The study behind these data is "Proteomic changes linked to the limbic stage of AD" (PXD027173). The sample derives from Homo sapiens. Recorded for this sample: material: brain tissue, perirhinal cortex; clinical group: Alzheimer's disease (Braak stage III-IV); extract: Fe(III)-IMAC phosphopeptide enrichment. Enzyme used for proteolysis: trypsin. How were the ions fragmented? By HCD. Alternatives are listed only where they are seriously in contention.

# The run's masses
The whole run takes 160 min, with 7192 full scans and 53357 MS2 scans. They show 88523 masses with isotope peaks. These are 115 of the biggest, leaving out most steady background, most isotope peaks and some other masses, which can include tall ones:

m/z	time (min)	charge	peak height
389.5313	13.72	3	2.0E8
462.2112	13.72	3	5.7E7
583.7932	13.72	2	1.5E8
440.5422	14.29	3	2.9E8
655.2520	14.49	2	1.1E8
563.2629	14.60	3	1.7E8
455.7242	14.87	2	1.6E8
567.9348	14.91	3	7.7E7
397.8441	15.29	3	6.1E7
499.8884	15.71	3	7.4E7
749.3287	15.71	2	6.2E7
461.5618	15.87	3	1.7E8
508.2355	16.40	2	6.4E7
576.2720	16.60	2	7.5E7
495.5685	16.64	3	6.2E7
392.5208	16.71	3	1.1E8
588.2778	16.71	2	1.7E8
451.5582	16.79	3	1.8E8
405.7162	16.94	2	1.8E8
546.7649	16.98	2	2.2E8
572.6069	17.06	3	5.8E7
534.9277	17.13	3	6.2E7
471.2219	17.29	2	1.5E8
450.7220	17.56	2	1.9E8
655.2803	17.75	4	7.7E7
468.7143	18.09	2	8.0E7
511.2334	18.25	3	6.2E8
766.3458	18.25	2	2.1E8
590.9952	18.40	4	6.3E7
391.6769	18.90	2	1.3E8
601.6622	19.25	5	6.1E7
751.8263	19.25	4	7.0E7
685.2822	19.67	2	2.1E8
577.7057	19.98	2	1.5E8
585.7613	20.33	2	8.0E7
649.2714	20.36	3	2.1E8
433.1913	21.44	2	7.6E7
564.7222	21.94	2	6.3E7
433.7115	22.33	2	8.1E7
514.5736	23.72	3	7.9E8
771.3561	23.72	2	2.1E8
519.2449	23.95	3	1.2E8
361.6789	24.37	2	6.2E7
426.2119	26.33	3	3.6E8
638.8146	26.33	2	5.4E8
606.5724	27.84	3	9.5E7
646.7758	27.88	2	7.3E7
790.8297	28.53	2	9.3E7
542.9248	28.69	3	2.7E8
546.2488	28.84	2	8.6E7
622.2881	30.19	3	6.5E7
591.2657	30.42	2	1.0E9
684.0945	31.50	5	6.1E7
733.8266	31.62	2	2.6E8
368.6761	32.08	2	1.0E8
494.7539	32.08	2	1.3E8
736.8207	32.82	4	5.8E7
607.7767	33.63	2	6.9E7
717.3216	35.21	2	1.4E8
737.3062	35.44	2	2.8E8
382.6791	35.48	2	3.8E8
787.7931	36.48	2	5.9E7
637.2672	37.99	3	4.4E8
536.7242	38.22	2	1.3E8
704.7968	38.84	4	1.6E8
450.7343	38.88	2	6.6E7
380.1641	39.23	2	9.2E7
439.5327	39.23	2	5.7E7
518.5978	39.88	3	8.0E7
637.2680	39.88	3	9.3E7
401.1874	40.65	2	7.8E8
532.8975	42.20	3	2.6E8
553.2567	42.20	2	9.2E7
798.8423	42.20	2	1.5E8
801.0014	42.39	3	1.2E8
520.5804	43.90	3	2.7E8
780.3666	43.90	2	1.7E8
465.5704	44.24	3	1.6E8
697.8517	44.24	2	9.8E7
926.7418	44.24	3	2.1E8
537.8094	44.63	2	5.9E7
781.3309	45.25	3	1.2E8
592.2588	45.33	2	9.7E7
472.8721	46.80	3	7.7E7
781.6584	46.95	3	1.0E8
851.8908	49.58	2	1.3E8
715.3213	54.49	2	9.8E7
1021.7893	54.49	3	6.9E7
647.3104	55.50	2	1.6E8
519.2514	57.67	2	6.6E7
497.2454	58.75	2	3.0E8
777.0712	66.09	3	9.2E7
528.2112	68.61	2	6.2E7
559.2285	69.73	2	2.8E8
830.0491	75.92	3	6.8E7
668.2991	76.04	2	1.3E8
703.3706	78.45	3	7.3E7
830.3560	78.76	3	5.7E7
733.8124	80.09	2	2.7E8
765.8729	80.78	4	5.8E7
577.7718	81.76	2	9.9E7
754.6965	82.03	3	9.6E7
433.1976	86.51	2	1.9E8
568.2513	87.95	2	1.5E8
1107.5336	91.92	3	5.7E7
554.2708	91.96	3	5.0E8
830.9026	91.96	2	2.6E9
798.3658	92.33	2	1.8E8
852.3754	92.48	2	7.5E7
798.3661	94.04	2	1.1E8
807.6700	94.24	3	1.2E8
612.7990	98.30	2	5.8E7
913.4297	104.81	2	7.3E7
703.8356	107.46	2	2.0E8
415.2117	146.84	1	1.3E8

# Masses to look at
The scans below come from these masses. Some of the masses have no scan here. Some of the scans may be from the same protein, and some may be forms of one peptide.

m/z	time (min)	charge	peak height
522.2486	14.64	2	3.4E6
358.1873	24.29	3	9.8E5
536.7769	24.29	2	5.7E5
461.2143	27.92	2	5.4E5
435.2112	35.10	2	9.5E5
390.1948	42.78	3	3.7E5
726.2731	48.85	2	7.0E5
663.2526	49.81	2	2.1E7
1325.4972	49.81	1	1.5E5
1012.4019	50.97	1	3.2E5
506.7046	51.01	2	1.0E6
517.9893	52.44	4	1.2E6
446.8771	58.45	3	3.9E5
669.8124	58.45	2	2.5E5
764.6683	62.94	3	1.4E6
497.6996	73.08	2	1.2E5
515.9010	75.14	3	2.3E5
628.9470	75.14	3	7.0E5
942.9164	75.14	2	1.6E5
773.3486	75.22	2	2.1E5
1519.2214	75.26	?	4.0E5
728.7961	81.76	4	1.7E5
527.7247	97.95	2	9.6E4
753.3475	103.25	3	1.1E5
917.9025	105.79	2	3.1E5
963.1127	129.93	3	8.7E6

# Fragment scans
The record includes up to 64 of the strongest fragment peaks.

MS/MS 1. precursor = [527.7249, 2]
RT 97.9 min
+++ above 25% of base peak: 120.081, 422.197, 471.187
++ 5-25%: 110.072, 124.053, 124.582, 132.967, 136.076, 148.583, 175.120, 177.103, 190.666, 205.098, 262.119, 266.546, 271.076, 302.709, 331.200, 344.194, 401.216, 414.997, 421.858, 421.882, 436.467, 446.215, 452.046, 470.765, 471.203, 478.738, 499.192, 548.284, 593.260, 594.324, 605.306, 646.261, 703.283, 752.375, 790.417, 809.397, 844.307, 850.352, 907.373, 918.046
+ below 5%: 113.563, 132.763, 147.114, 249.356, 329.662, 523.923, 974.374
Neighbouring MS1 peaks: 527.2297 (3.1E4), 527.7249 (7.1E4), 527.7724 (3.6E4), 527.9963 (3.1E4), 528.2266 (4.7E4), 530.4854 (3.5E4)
What it could be: {"FGFGFGGT(ph)GK": "99%"}
Protein: ATP-dependent RNA helicase DDX1 (DDX1, Q92499)
Peak assignments:
147.114: y1+ +K
499.192: y5+
646.261: y6+ +F
703.283: y7+ +G
850.352: y8+ +F
907.373: y9+ +G
205.098: b2+ +FG
344.194: y4-H3PO4+
401.216: y5-H3PO4+
548.284: y6-H3PO4+
605.306: y7-H3PO4+
752.375: y8-H3PO4+
809.397: y9-H3PO4+
177.103: a2+
478.738: prec-H3PO4++
262.119: int. GFG
120.081: F immonium

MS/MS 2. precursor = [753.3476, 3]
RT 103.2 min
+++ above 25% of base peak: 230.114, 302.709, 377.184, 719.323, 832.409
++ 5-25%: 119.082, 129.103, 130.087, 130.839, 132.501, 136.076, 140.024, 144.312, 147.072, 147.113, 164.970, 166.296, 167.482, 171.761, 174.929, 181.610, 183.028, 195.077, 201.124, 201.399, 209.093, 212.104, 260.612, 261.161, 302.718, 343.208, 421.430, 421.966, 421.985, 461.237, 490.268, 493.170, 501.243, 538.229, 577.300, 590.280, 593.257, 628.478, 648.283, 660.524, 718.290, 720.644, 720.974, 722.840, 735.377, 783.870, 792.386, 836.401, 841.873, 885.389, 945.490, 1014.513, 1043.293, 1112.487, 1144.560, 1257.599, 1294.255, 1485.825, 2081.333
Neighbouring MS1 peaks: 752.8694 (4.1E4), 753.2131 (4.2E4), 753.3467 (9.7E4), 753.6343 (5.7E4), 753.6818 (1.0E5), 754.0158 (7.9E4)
What it could be: {"TQFLSPTQNES(ph)LLEENAEK": "99%"}
Protein: AP-3 complex subunit beta-2 (AP3B2, Q13367)
Peak assignments:
147.113: y1+ +K
461.237: y4+ +NAE
590.280: y5+ +E
719.323: y6+ +E
832.409: y7+ +L
945.490: y8+ +L
1112.487: y9+ +S(ph)
230.114: b2+ +TQ
377.184: b3+ +F
490.268: b4+ +L
577.300: b5+ +S
129.103: y1-H2O+
130.087: y1-NH3+
1014.513: y9-H3PO4+
1257.599: y11-H3PO4+
792.386: y14-H3PO4++
212.104: b2-H2O+
201.124: int. LS
261.161: int. FL

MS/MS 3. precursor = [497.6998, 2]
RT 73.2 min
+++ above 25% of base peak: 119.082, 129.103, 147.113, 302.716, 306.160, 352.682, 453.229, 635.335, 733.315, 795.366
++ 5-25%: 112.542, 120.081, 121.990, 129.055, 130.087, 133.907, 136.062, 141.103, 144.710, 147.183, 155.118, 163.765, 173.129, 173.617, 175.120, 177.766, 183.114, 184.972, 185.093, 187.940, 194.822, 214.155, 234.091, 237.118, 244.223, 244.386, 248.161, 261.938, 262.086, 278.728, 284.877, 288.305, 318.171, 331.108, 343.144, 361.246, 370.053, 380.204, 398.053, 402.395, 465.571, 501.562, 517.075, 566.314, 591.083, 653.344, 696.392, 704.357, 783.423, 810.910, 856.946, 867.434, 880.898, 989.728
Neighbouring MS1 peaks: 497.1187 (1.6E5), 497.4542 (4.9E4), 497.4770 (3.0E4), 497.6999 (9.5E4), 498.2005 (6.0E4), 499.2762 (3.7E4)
What it could be: {"TC(cam)S(ph)LFMR": "99%"}
Protein: Serrate RNA effector molecule homolog (SRRT, Q9BXP5)
Peak assignments:
175.120: y1+ +R
306.160: y2+ +M
453.229: y3+ +F
566.314: y4+ +L
733.315: y5+ +S(ph)
262.086: b2+ +TC(cam)
635.335: y5-H3PO4+
318.171: y5-H3PO4++
795.366: y6-H3PO4+
331.108: b3-H3PO4+
234.091: a2+
120.081: F immonium

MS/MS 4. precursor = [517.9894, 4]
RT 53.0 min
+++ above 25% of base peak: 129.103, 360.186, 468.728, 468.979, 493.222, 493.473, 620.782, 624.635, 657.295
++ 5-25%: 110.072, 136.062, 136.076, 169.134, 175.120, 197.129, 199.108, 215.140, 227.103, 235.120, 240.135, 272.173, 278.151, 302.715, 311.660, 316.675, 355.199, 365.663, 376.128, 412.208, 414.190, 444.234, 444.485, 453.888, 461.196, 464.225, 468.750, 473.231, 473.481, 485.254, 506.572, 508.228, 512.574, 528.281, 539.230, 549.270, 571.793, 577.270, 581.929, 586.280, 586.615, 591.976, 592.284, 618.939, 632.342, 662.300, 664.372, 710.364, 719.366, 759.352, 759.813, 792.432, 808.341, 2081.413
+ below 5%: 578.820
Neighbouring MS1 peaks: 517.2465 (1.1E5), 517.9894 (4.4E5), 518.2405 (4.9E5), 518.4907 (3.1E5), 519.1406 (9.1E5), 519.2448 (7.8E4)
What it could be: {"VPEKPPT(ph)PKES(ph)PHFYR": "99%"}
Protein: Junctophilin-1 (JPH1, Q9HDC5)
Peak assignments:
175.120: y1+ +R
485.254: y3+ +FY
311.660: y4++ +H
719.366: y5+ +P
360.186: y5++
620.782: y9++
414.190: y9+++
759.813: y11++ +PT(ph)
808.341: y12++ +P
539.230: y12+++
581.929: y13+++ +K
657.295: y15+++ +PE
493.222: y15++++
197.129: b2+ +VP
571.793: y9-H3PO4++
662.300: y10-H3PO4++
759.352: y12-H3PO4++
169.134: a2+
355.199: int. PEK
376.128: int. PPT(ph)
110.072: H immonium
136.076: Y immonium
493.473: y15++++ M+1

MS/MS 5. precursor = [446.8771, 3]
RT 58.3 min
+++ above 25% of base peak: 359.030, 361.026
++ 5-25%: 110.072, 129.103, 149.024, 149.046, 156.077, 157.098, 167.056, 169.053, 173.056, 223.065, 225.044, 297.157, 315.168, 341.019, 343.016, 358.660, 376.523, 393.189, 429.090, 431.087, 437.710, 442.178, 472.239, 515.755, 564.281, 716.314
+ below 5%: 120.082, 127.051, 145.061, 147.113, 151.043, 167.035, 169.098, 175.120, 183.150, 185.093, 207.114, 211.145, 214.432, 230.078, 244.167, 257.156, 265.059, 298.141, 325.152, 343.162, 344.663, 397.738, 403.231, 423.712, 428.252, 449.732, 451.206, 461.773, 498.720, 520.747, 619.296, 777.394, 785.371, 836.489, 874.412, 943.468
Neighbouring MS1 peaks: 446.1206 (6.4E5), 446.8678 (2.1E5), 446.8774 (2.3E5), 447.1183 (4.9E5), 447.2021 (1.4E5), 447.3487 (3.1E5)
What it could be: {"LPSPS(ph)MDKIDR": "85%"}
Protein: E3 ubiquitin-protein ligase TRIM36 (TRIM36, Q9NQ86)
Peak assignments:
175.120: y1+ +R
403.231: y3+ +ID
777.394: y6+ +MDK
211.145: b2+ +LP
257.156: y4-H2O++
315.168: y5-NH3++
423.712: y7-H3PO4++
943.468: y8-H3PO4+
472.239: y8-H3PO4++
515.755: y9-H3PO4++
564.281: y10-H3PO4++
183.150: a2+

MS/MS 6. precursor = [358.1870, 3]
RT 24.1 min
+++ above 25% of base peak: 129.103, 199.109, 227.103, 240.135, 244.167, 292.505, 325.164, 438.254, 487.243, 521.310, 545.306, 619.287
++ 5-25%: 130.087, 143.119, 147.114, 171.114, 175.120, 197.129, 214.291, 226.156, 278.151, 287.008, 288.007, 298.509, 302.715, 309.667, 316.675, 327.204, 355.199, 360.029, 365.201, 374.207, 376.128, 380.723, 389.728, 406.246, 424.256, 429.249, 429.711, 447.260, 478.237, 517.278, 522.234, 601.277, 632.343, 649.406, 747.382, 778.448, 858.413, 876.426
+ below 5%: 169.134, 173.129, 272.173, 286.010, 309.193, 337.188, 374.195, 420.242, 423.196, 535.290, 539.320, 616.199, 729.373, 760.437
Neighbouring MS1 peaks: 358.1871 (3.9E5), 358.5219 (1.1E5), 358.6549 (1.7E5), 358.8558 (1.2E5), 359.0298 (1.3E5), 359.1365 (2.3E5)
What it could be: {"VPEKPPT(ph)PK": "99%"}
Protein: Junctophilin-1 (JPH1, Q9HDC5)
Peak assignments:
147.114: y1+ +K
244.167: y2+ +P
522.234: y4+ +PT(ph)
619.287: y5+ +P
747.382: y6+ +K
374.195: y6++
876.426: y7+ +E
487.243: y8++ +P
325.164: y8+++
197.129: b2+ +VP
129.103: y1-H2O+
130.087: y1-NH3+
226.156: y2-H2O+
327.204: y3-H3PO4+
424.256: y4-H3PO4+
521.310: y5-H3PO4+
601.277: y5-H2O+
649.406: y6-H3PO4+
729.373: y6-H2O+
778.448: y7-H3PO4+
858.413: y7-H2O+
389.728: y7-H3PO4++
429.711: y7-H2O++
438.254: y8-H3PO4++
478.237: y8-H2O++
169.134: a2+
337.188: int. PEK-H2O
355.199: int. PEK
376.128: int. PPT(ph)

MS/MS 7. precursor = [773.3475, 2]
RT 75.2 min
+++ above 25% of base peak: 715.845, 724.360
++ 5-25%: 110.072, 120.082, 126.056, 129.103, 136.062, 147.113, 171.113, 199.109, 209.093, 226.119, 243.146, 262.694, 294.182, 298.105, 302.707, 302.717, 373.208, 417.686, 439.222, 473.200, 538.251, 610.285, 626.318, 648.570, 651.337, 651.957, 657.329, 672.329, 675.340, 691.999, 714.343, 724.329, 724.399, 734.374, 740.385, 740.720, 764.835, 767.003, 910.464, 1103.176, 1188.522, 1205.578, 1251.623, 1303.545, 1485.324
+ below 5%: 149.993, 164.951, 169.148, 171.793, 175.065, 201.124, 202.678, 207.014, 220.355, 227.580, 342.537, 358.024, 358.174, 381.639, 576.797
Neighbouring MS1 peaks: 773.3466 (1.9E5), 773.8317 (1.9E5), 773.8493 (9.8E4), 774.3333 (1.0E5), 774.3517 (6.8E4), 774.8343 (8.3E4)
What it could be: {"NKDDQIT(ph)LDEFK": "99%"}
Protein: Visinin-like protein 1 (VSNL1, P62760)
Peak assignments:
147.113: y1+ +K
294.182: y2+ +F
538.251: y4+ +DE
651.337: y5+ +L
1188.522: y9+
1303.545: y10+ +D
243.146: b2+ +NK
358.174: b3+ +D
473.200: b4+ +D
714.343: b6+ +QI
129.103: y1-H2O+
734.374: y6-H3PO4+
1205.578: y10-H3PO4+
226.119: b2-NH3+
910.464: b8-H3PO4+
724.360: prec-H3PO4++
764.835: prec-NH3++
120.082: F immonium

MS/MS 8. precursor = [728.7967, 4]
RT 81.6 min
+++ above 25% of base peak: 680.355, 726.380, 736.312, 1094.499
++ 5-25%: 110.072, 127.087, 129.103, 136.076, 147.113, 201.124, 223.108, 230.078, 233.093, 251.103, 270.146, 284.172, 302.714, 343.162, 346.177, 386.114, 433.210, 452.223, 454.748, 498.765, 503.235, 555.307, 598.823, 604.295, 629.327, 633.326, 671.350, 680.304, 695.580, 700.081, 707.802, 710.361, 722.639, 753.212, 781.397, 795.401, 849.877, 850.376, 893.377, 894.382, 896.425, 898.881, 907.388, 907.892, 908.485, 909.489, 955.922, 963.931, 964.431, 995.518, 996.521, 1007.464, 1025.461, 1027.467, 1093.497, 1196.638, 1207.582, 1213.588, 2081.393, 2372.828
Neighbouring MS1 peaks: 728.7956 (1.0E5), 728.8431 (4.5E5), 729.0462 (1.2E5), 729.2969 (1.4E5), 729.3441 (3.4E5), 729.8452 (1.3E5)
What it could be: {"MNC(cam)S(ph)PTSQIDNIGEEEMDASTTHHK": "85%"}
Protein: RAC-gamma serine/threonine-protein kinase (AKT3, Q9Y243)
Peak assignments:
147.113: y1+ +K
284.172: y2+ +H
710.361: y6+
781.397: y7+ +A
896.425: y8+ +D
1027.467: y9+ +M
343.162: y9+++
707.802: y12++ +EEE
736.312: y13++ +G
849.877: y15++ +NI
907.388: y16++ +D
963.931: y17++ +I
129.103: y1-H2O+
898.881: y16-NH3++
753.212: b6-H2O+
110.072: H immonium
850.376: y15++ M+1
907.892: y16++ M+1
964.431: y17++ M+1

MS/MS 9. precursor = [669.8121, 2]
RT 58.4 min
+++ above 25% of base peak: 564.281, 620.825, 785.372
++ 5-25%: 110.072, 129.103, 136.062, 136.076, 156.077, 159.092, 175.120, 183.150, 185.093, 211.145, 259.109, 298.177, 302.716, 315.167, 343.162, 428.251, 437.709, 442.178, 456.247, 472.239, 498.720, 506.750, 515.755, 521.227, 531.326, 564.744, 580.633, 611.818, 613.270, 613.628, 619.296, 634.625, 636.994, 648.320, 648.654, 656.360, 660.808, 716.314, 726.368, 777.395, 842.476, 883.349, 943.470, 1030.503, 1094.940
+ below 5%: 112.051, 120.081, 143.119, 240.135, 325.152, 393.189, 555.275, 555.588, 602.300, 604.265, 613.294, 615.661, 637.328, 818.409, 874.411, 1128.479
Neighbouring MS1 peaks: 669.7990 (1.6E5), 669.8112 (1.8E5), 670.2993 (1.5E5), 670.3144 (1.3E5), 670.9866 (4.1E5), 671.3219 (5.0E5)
The same neutral mass as scan 5, at another charge and at about the same time. Recurring here: scan 5's b2+, y1+ and y6+.
What it could be: {"LPSPS(ph)MDKIDR": "99%"}
Protein: E3 ubiquitin-protein ligase TRIM36 (TRIM36, Q9NQ86)
Peak assignments:
175.120: y1+ +R
531.326: y4+ +KID
777.395: y6+ +MD
521.227: y8++ +PS(ph)
1128.479: y9+ +S
564.744: y9++
613.270: y10++ +P
211.145: b2+ +LP
298.177: b3+ +S
315.167: y5-NH3++
943.470: y8-H3PO4+
472.239: y8-H3PO4++
1030.503: y9-H3PO4+
515.755: y9-H3PO4++
564.281: y10-H3PO4++
604.265: y10-H2O++
183.150: a2+
620.825: prec-H3PO4++
660.808: prec-H2O++
185.093: int. PS

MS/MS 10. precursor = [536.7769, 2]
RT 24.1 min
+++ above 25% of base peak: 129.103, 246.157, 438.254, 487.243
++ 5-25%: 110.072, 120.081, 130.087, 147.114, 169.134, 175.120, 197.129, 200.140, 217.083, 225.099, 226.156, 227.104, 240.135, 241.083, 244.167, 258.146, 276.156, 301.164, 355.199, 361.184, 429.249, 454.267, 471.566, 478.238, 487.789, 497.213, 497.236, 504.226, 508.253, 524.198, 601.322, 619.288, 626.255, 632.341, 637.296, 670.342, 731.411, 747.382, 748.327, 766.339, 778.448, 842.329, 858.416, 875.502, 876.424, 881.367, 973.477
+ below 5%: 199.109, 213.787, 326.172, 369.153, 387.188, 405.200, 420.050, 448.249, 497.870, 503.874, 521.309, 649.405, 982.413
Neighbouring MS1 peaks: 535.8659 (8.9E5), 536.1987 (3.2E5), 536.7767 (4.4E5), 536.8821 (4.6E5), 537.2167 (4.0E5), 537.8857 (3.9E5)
Same neutral mass as scan 6, in a different charge state and at about the same time. The peaks in common include scan 6's b2+, y1+, y2+, y5+, y6+, y7+ and y8++.
What it could be: {"VPEKPPT(ph)PK": "99%"}
Protein: Junctophilin-1 (JPH1, Q9HDC5)
Peak assignments:
147.114: y1+ +K
244.167: y2+ +P
619.288: y5+ +PPT(ph)
747.382: y6+ +K
876.424: y7+ +E
973.477: y8+ +P
487.243: y8++
197.129: b2+ +VP
326.172: b3+ +E
454.267: b4+ +K
129.103: y1-H2O+
130.087: y1-NH3+
226.156: y2-H2O+
504.226: y4-H2O+
521.309: y5-H3PO4+
649.405: y6-H3PO4+
778.448: y7-H3PO4+
858.416: y7-H2O+
875.502: y8-H3PO4+
438.254: y8-H3PO4++
478.238: y8-H2O++
731.411: b7-H3PO4+
169.134: a2+
487.789: prec-H3PO4++
199.109: int. PE-CO
227.104: int. PE
240.135: int. EK-H2O
258.146: int. EK
355.199: int. PEK

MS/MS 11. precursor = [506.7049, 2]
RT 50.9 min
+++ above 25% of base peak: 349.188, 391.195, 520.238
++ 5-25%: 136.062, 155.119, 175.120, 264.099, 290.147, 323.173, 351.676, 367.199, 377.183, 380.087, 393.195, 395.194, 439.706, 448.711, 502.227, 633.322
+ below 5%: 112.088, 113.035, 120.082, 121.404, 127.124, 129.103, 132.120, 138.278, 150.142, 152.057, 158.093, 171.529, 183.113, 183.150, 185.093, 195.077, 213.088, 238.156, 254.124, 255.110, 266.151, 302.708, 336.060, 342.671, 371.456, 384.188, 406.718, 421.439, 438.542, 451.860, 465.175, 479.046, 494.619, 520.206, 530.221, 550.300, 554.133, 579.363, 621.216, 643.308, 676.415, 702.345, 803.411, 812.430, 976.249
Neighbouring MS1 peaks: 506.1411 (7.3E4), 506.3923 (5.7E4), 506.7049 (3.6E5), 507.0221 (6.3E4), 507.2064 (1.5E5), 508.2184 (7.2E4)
What it could be: {"(pyro)-QTS(ph)IETDR": "98%"}
Protein: Rab5 GDP/GTP exchange factor (RABGEF1, Q9UJ41)
Peak assignments:
175.120: y1+ +R
290.147: y2+ +D
391.195: y3+ +T
520.238: y4+ +E
633.322: y5+ +I
213.088: b2+ +(pyro)-QT
380.087: b3+ +S(ph)
158.093: y1-NH3+
502.227: y4-H2O+
702.345: y6-H3PO4+
351.676: y6-H3PO4++
195.077: b2-H2O+
395.194: b4-H3PO4+
185.093: a2+
112.088: R-NH3 immonium

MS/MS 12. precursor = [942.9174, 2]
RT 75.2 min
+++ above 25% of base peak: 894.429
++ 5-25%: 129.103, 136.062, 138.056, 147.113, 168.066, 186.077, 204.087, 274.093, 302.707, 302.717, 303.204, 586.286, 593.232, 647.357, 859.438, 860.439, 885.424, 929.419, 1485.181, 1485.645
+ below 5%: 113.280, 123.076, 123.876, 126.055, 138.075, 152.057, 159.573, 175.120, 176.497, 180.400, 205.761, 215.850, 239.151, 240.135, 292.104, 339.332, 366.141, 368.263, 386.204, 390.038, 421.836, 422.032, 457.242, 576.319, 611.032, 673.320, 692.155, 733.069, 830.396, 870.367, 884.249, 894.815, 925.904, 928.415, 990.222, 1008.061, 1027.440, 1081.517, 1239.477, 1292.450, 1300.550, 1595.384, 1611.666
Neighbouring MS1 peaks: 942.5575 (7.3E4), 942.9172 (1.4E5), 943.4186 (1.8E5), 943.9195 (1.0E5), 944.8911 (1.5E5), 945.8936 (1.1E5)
What it could be: {"KQEAESWS(ph)PDAC(cam)LGVK": "98%"}
Protein: Rab5 GDP/GTP exchange factor (RABGEF1, Q9UJ41)
Peak assignments:
147.113: y1+ +K
303.204: y3+ +GV
576.319: y5+ +C(cam)L
647.357: y6+ +A
859.438: y8+ +PD
386.204: b3+ +KQE
457.242: b4+ +A
586.286: b5+ +E
673.320: b6+ +S
129.103: y1-H2O+
239.151: b2-H2O+
240.135: b2-NH3+
928.415: b8-H3PO4+

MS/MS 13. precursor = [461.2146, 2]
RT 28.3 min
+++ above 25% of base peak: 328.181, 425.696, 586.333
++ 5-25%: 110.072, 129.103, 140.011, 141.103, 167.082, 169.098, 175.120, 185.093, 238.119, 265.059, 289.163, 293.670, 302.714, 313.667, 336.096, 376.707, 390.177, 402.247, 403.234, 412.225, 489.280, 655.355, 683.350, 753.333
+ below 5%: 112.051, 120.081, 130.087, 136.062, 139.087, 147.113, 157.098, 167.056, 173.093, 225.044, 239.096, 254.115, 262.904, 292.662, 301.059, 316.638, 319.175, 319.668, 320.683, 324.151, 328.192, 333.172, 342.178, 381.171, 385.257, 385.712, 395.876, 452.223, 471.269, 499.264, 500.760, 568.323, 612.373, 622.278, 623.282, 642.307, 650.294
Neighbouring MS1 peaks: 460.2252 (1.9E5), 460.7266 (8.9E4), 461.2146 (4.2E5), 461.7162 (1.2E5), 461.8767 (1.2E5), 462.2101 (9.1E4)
What it could be: {"APS(ph)PSINR": "99%"}
Protein: Rab5 GDP/GTP exchange factor (RABGEF1, Q9UJ41)
Peak assignments:
175.120: y1+ +R
289.163: y2+ +N
402.247: y3+ +I
489.280: y4+ +S
586.333: y5+ +P
293.670: y5++
753.333: y6+ +S(ph)
425.696: y7++ +P
169.098: b2+ +AP
336.096: b3+ +S(ph)
471.269: y4-H2O+
568.323: y5-H2O+
655.355: y6-H3PO4+
328.181: y6-H3PO4++
376.707: y7-H3PO4++
238.119: b3-H3PO4+
141.103: a2+
412.225: prec-H3PO4++
157.098: int. PS-CO
167.082: int. PS-H2O
185.093: int. PS
265.059: int. PS(ph)

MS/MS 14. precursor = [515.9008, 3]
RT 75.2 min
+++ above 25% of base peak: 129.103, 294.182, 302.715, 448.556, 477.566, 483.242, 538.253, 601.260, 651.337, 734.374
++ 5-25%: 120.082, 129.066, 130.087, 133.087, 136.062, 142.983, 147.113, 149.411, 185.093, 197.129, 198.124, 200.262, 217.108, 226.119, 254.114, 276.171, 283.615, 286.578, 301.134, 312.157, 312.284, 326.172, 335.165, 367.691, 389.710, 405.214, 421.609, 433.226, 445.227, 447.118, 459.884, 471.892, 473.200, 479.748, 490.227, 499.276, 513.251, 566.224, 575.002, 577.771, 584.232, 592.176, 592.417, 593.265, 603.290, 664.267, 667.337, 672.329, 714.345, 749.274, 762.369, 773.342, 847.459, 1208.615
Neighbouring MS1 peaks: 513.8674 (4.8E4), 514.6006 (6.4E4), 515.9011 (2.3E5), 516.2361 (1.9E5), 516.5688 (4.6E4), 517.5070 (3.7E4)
Same neutral mass as scan 7, in a different charge state and at about the same time. The peaks in common include that scan's b4+, b6+, y1+, y2+, y4+ and y5+.
What it could be: {"NKDDQIT(ph)LDEFK": "99%"}
Protein: Visinin-like protein 1 (VSNL1, P62760)
Peak assignments:
147.113: y1+ +K
294.182: y2+ +F
538.253: y4+ +DE
651.337: y5+ +L
326.172: y5++
473.200: b4+
601.260: b5+ +Q
301.134: b5++
714.345: b6+ +I
129.103: y1-H2O+
130.087: y1-NH3+
276.171: y2-H2O+
405.214: y3-H2O+
734.374: y6-H3PO4+
367.691: y6-H3PO4++
847.459: y7-H3PO4+
603.290: y10-H3PO4++
667.337: y11-H3PO4++
226.119: b2-NH3+
584.232: b5-NH3+
513.251: b9-H3PO4++
577.771: b10-H3PO4++
483.242: prec-H3PO4+++
120.082: F immonium

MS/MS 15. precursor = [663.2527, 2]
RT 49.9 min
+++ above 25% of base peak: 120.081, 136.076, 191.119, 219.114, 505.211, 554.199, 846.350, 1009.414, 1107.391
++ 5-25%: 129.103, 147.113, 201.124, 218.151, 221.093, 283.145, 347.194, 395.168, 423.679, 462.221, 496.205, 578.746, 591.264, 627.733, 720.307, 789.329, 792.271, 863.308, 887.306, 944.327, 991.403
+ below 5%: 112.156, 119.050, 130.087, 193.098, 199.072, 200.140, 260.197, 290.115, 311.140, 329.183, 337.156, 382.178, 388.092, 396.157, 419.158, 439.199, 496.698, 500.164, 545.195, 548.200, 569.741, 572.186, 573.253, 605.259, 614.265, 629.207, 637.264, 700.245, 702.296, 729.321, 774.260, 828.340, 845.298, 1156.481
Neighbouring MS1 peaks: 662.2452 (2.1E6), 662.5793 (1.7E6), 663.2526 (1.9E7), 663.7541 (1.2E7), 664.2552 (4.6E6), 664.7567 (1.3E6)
What it could be: {"AFYGS(ph)EEDEAK": "99%"}
Protein: AP-3 complex subunit beta-2 (AP3B2, Q13367)
Peak assignments:
147.113: y1+ +K
218.151: y2+ +A
347.194: y3+ +E
462.221: y4+ +D
591.264: y5+ +E
720.307: y6+ +E
887.306: y7+ +S(ph)
944.327: y8+ +G
1107.391: y9+ +Y
554.199: y9++
627.733: y10++ +F
219.114: b2+ +AF
382.178: b3+ +Y
439.199: b4+ +G
129.103: y1-H2O+
130.087: y1-NH3+
200.140: y2-H2O+
201.124: y2-NH3+
329.183: y3-H2O+
573.253: y5-H2O+
702.296: y6-H2O+
789.329: y7-H3PO4+
395.168: y7-H3PO4++
846.350: y8-H3PO4+
423.679: y8-H3PO4++
1009.414: y9-H3PO4+
505.211: y9-H3PO4++
545.195: y9-H2O++
1156.481: y10-H3PO4+
578.746: y10-H3PO4++
637.264: b6-H3PO4+
191.119: a2+
614.265: prec-H3PO4++
193.098: int. YG-CO
221.093: int. YG
283.145: int. FY-CO
311.140: int. FY
388.092: int. YGS(ph)
120.081: F immonium
136.076: Y immonium

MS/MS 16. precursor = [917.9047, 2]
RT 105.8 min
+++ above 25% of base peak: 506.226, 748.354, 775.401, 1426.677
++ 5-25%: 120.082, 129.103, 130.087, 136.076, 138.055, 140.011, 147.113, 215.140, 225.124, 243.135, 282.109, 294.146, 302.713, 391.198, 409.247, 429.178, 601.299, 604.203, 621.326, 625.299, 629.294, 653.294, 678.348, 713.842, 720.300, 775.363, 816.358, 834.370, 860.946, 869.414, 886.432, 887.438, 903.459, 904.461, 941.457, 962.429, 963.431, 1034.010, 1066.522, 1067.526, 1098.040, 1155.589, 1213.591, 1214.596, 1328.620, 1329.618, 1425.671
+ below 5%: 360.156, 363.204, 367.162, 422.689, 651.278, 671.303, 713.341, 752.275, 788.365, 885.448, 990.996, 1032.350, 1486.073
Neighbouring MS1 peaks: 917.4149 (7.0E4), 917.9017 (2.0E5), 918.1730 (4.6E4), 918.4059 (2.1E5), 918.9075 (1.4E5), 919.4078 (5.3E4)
What it could be: {"ELS(ph)PDFYQPGPDYVK": "99%"}
Protein: Junctophilin-1 (JPH1, Q9HDC5)
Peak assignments:
147.113: y1+ +K
409.247: y3+ +YV
621.326: y5+ +PD
678.348: y6+ +G
775.401: y7+ +P
903.459: y8+ +Q
1066.522: y9+ +Y
1213.591: y10+ +F
1328.620: y11+ +D
1425.671: y12+ +P
713.341: y12++
243.135: b2+ +EL
129.103: y1-H2O+
130.087: y1-NH3+
885.448: y8-H2O+
886.432: y8-NH3+
225.124: b2-H2O+
604.203: b5-H2O+
671.303: b6-H3PO4+
834.370: b7-H3PO4+
962.429: b8-H3PO4+
215.140: a2+
360.156: int. PDF
367.162: int. PGPD
629.294: int. PGPDYV
651.278: int. PDFYQ
120.082: F immonium
136.076: Y immonium
887.438: y8-NH3+ M+1
1329.618: y11+ M+1

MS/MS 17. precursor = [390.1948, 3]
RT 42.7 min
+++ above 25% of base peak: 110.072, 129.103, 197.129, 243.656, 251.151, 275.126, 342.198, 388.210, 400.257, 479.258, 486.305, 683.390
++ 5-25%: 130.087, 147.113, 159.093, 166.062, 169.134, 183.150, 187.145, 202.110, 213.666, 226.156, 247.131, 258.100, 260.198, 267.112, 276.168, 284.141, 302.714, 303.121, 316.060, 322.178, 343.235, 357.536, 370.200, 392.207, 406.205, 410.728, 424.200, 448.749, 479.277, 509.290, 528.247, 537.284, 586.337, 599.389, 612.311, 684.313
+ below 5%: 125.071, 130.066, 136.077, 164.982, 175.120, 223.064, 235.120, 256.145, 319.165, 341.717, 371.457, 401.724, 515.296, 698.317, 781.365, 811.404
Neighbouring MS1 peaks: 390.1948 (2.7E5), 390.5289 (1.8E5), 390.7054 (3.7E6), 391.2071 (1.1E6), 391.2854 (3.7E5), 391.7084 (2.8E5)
What it could be: {"IHHPWGT(ph)IK": "99%"}
Protein: E3 ubiquitin-protein ligase TRIM36 (TRIM36, Q9NQ86)
Peak assignments:
147.113: y1+ +K
260.198: y2+ +I
684.313: y5+ +WGT(ph)
781.365: y6+ +P
528.247: y8++ +HH
251.151: b2+ +IH
388.210: b3+ +H
129.103: y1-H2O+
130.087: y1-NH3+
343.235: y3-H3PO4+
400.257: y4-H3PO4+
586.337: y5-H3PO4+
683.390: y6-H3PO4+
342.198: y6-H3PO4++
410.728: y7-H3PO4++
479.258: y8-H3PO4++
370.200: b3-H2O+
811.404: b7-H3PO4+
406.205: b7-H3PO4++
357.536: prec-H3PO4+++
235.120: int. HP
247.131: int. HH-CO
256.145: int. PW-CO
275.126: int. HH
284.141: int. PW
110.072: H immonium
159.093: W immonium

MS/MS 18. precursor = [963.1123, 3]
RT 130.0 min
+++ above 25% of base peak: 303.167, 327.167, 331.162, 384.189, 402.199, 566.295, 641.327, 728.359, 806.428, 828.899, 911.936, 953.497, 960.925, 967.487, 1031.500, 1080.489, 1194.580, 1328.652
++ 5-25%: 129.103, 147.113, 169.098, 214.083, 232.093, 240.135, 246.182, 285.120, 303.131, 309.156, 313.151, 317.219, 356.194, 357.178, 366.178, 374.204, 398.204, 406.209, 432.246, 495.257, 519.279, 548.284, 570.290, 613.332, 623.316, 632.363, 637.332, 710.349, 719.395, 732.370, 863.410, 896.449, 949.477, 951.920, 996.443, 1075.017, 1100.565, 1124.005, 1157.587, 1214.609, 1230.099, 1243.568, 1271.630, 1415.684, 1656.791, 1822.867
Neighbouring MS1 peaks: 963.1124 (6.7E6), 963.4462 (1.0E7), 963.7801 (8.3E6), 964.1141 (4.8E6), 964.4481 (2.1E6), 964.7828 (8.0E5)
What it could be: unidentified

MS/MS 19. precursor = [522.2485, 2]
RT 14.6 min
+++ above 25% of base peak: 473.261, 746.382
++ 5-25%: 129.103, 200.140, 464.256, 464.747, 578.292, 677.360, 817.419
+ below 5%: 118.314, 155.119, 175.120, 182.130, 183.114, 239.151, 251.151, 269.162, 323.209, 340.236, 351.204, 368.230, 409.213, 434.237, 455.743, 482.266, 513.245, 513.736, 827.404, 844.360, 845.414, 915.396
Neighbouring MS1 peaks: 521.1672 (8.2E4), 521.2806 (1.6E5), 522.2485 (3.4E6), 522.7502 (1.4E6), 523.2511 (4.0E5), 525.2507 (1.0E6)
What it could be: {"KAS(ph)VGSASTR": "99%"}
Protein: Gamma-aminobutyric acid receptor subunit alpha-4 (GABRA4, P48169)
Peak assignments:
175.120: y1+ +R
434.237: y4+ +AST
578.292: y6+ +GS
677.360: y7+ +V
844.360: y8+ +S(ph)
915.396: y9+ +A
200.140: b2+ +KA
746.382: y8-H3PO4+
817.419: y9-H3PO4+
409.213: y9-H3PO4++
182.130: b2-H2O+
183.114: b2-NH3+
269.162: b3-H3PO4+
368.230: b4-H3PO4+
473.261: prec-H3PO4++
513.245: prec-H2O++
513.736: prec-NH3++

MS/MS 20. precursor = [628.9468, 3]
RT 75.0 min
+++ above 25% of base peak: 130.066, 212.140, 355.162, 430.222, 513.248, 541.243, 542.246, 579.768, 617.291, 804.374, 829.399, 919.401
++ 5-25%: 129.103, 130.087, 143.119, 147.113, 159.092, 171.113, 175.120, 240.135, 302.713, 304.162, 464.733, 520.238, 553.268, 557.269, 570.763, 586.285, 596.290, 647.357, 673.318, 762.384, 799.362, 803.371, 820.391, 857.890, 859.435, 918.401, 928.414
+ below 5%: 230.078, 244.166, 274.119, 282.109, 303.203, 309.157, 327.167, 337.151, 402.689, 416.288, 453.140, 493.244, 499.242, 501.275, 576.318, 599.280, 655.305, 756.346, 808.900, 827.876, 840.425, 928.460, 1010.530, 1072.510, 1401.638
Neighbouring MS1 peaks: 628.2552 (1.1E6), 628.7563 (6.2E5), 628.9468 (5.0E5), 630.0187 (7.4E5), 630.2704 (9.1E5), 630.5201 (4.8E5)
The same neutral mass as scan 12, in a different charge state and at about the same time. The peaks in common include scan 12's b5+, b6+, y1+, y3+, y5+, y6+ and y8+.
What it could be: {"KQEAESWS(ph)PDAC(cam)LGVK": "99%"}
Protein: Rab5 GDP/GTP exchange factor (RABGEF1, Q9UJ41)
Peak assignments:
147.113: y1+ +K
303.203: y3+ +GV
416.288: y4+ +L
576.318: y5+ +C(cam)
647.357: y6+ +A
762.384: y7+ +D
859.435: y8+ +P
430.222: y8++
586.285: b5+
673.318: b6+ +S
129.103: y1-H2O+
130.087: y1-NH3+
928.460: y9-H3PO4+
464.733: y9-H3PO4++
240.135: b2-NH3+
655.305: b6-H2O+
928.414: b8-H3PO4+
596.290: prec-H3PO4+++
159.092: W immonium

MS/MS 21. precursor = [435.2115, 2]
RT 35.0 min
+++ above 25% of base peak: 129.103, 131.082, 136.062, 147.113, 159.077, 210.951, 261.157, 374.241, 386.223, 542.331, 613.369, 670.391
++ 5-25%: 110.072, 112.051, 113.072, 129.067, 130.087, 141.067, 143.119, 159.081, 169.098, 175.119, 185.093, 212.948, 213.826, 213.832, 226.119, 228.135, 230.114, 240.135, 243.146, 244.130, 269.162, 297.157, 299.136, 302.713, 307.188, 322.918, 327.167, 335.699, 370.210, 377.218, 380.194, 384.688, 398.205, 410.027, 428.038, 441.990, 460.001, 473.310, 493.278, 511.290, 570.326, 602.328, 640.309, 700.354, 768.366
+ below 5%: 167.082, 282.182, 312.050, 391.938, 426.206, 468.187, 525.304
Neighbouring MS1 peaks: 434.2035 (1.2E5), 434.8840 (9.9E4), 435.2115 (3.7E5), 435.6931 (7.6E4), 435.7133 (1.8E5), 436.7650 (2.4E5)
What it could be: {"TGAS(ph)VLNK": "99%"}
Protein: ATP-dependent RNA helicase DDX1 (DDX1, Q92499)
Peak assignments:
147.113: y1+ +K
261.157: y2+ +N
374.241: y3+ +L
473.310: y4+ +V
640.309: y5+ +S(ph)
768.366: y7+ +GA
384.688: y7++
159.077: b2+ +TG
230.114: b3+ +A
129.103: y1-H2O+
130.087: y1-NH3+
243.146: y2-H2O+
244.130: y2-NH3+
542.331: y5-H3PO4+
613.369: y6-H3PO4+
307.188: y6-H3PO4++
670.391: y7-H3PO4+
335.699: y7-H3PO4++
141.067: b2-H2O+
299.136: b4-H3PO4+
398.205: b5-H3PO4+
511.290: b6-H3PO4+
131.082: a2+
386.223: prec-H3PO4++
426.206: prec-H2O++
129.067: int. GA
228.135: int. LN

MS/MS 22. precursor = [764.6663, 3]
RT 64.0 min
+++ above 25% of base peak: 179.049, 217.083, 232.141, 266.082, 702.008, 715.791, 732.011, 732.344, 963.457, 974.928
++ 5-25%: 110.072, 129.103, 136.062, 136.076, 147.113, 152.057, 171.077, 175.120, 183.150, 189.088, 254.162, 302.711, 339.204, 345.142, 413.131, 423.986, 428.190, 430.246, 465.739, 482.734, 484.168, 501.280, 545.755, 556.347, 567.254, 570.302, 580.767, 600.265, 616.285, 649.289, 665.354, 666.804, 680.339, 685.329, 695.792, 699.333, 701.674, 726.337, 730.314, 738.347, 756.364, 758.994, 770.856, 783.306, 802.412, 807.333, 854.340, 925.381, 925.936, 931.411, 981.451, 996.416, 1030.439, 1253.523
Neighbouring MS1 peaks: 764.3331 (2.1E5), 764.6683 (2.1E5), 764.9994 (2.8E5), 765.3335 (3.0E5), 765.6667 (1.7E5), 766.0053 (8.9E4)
What it could be: {"SEQSNGSVLHDAAAAADS(ph)PAGTR": "90%"}
Protein: Junctophilin-1 (JPH1, Q9HDC5)
Peak assignments:
175.120: y1+ +R
501.280: y5+
783.306: y7+ +DS(ph)
854.340: y8+ +A
925.381: y9+ +A
996.416: y10+ +A
1253.523: y13+ +DAA
695.792: y14++ +H
217.083: b2+ +SE
345.142: b3+ +Q
570.302: y6-H3PO4+
685.329: y7-H3PO4+
756.364: y8-H3PO4+
189.088: a2+
732.011: prec-H3PO4+++
758.994: prec-NH3+++
110.072: H immonium

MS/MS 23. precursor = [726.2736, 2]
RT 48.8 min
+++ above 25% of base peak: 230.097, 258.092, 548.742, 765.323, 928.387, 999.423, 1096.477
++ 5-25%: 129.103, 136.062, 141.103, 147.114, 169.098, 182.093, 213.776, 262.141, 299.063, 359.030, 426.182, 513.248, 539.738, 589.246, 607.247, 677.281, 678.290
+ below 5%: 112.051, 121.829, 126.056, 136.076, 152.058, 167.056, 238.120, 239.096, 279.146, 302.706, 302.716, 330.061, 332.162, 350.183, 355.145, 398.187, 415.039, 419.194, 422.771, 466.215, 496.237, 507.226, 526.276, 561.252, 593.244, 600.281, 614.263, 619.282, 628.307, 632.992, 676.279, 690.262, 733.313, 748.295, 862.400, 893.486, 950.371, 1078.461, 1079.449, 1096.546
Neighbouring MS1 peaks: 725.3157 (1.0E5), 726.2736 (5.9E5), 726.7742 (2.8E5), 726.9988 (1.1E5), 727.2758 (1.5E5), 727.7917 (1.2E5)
What it could be: {"GS(ph)MPAYSGNNMDK": "99%"}
Protein: Plasma membrane ascorbate-dependent reductase CYBRD1 (CYBRD1, Q53TN4)
Peak assignments:
147.114: y1+ +K
262.141: y2+ +D
507.226: y4+ +NM
678.290: y6+ +GN
765.323: y7+ +S
928.387: y8+ +Y
999.423: y9+ +A
1096.477: y10+ +P
548.742: y10++
614.263: y11++ +M
129.103: y1-H2O+
748.295: y7-NH3+
1078.461: y10-H2O+
1079.449: y10-NH3+
539.738: y10-H2O++
258.092: b3-H3PO4+
355.145: b4-H3PO4+
426.182: b5-H3PO4+
589.246: b6-H3PO4+
676.279: b7-H3PO4+
677.281: prec-H3PO4++
141.103: int. PA-CO
169.098: int. PA
332.162: int. PAY
419.194: int. PAYS
136.076: Y immonium

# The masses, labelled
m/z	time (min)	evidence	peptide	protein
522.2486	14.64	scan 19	KAS(ph)VGSASTR	GABRA4
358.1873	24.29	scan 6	VPEKPPT(ph)PK	JPH1
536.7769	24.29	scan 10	VPEKPPT(ph)PK	JPH1
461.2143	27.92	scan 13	APS(ph)PSINR	RABGEF1
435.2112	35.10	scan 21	TGAS(ph)VLNK	DDX1
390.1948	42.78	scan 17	IHHPWGT(ph)IK	TRIM36
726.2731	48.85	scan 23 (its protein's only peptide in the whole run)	GS(ph)MPAYSGNNMDK	CYBRD1 (rests on one peptide)
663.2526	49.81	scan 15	AFYGS(ph)EEDEAK	AP3B2
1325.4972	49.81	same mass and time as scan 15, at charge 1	AFYGS(ph)EEDEAK	AP3B2
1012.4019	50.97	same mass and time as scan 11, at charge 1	(pyro)-QTS(ph)IETDR	RABGEF1
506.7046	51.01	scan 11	(pyro)-QTS(ph)IETDR	RABGEF1
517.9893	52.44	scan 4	VPEKPPT(ph)PKES(ph)PHFYR	JPH1
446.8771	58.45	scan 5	LPSPS(ph)MDKIDR	TRIM36
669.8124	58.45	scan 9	LPSPS(ph)MDKIDR	TRIM36
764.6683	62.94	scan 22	SEQSNGSVLHDAAAAADS(ph)PAGTR	JPH1
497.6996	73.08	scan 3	TC(cam)S(ph)LFMR	SRRT
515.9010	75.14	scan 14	NKDDQIT(ph)LDEFK	VSNL1
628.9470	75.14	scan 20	KQEAESWS(ph)PDAC(cam)LGVK	RABGEF1
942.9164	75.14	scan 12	KQEAESWS(ph)PDAC(cam)LGVK	RABGEF1
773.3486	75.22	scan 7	NKDDQIT(ph)LDEFK	VSNL1
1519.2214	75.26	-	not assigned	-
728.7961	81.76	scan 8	MNC(cam)S(ph)PTSQIDNIGEEEMDASTTHHK	AKT3
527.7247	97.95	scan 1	FGFGFGGT(ph)GK	DDX1
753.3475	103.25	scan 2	TQFLSPTQNES(ph)LLEENAEK	AP3B2
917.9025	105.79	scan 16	ELS(ph)PDFYQPGPDYVK	JPH1
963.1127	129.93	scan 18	not assigned	-

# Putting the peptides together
- Scans 1 and 21: 2 peptides of ATP-dependent RNA helicase DDX1 (DDX1, Q92499). These scans cover residues 83-90 and 163-172 of its 740 residues.
- Scans 2 and 15: 2 peptides of AP-3 complex subunit beta-2 (AP3B2, Q13367). These scans cover residues 249-278 of its 1082 residues.
- Scans 4, 6, 10, 16 and 22: 4 peptides of Junctophilin-1 (JPH1, Q9HDC5). These scans cover residues 168-190, 411-425 and 442-457 of its 661 residues.
- Scans 5, 9 and 17: 2 peptides of E3 ubiquitin-protein ligase TRIM36 (TRIM36, Q9NQ86). These scans cover residues 85-95 and 185-193 of its 728 residues.
- Scans 11, 12, 13 and 20: 3 peptides of Rab5 GDP/GTP exchange factor (RABGEF1, Q9UJ41). These scans cover residues 122-137 and 393-408 of its 491 residues.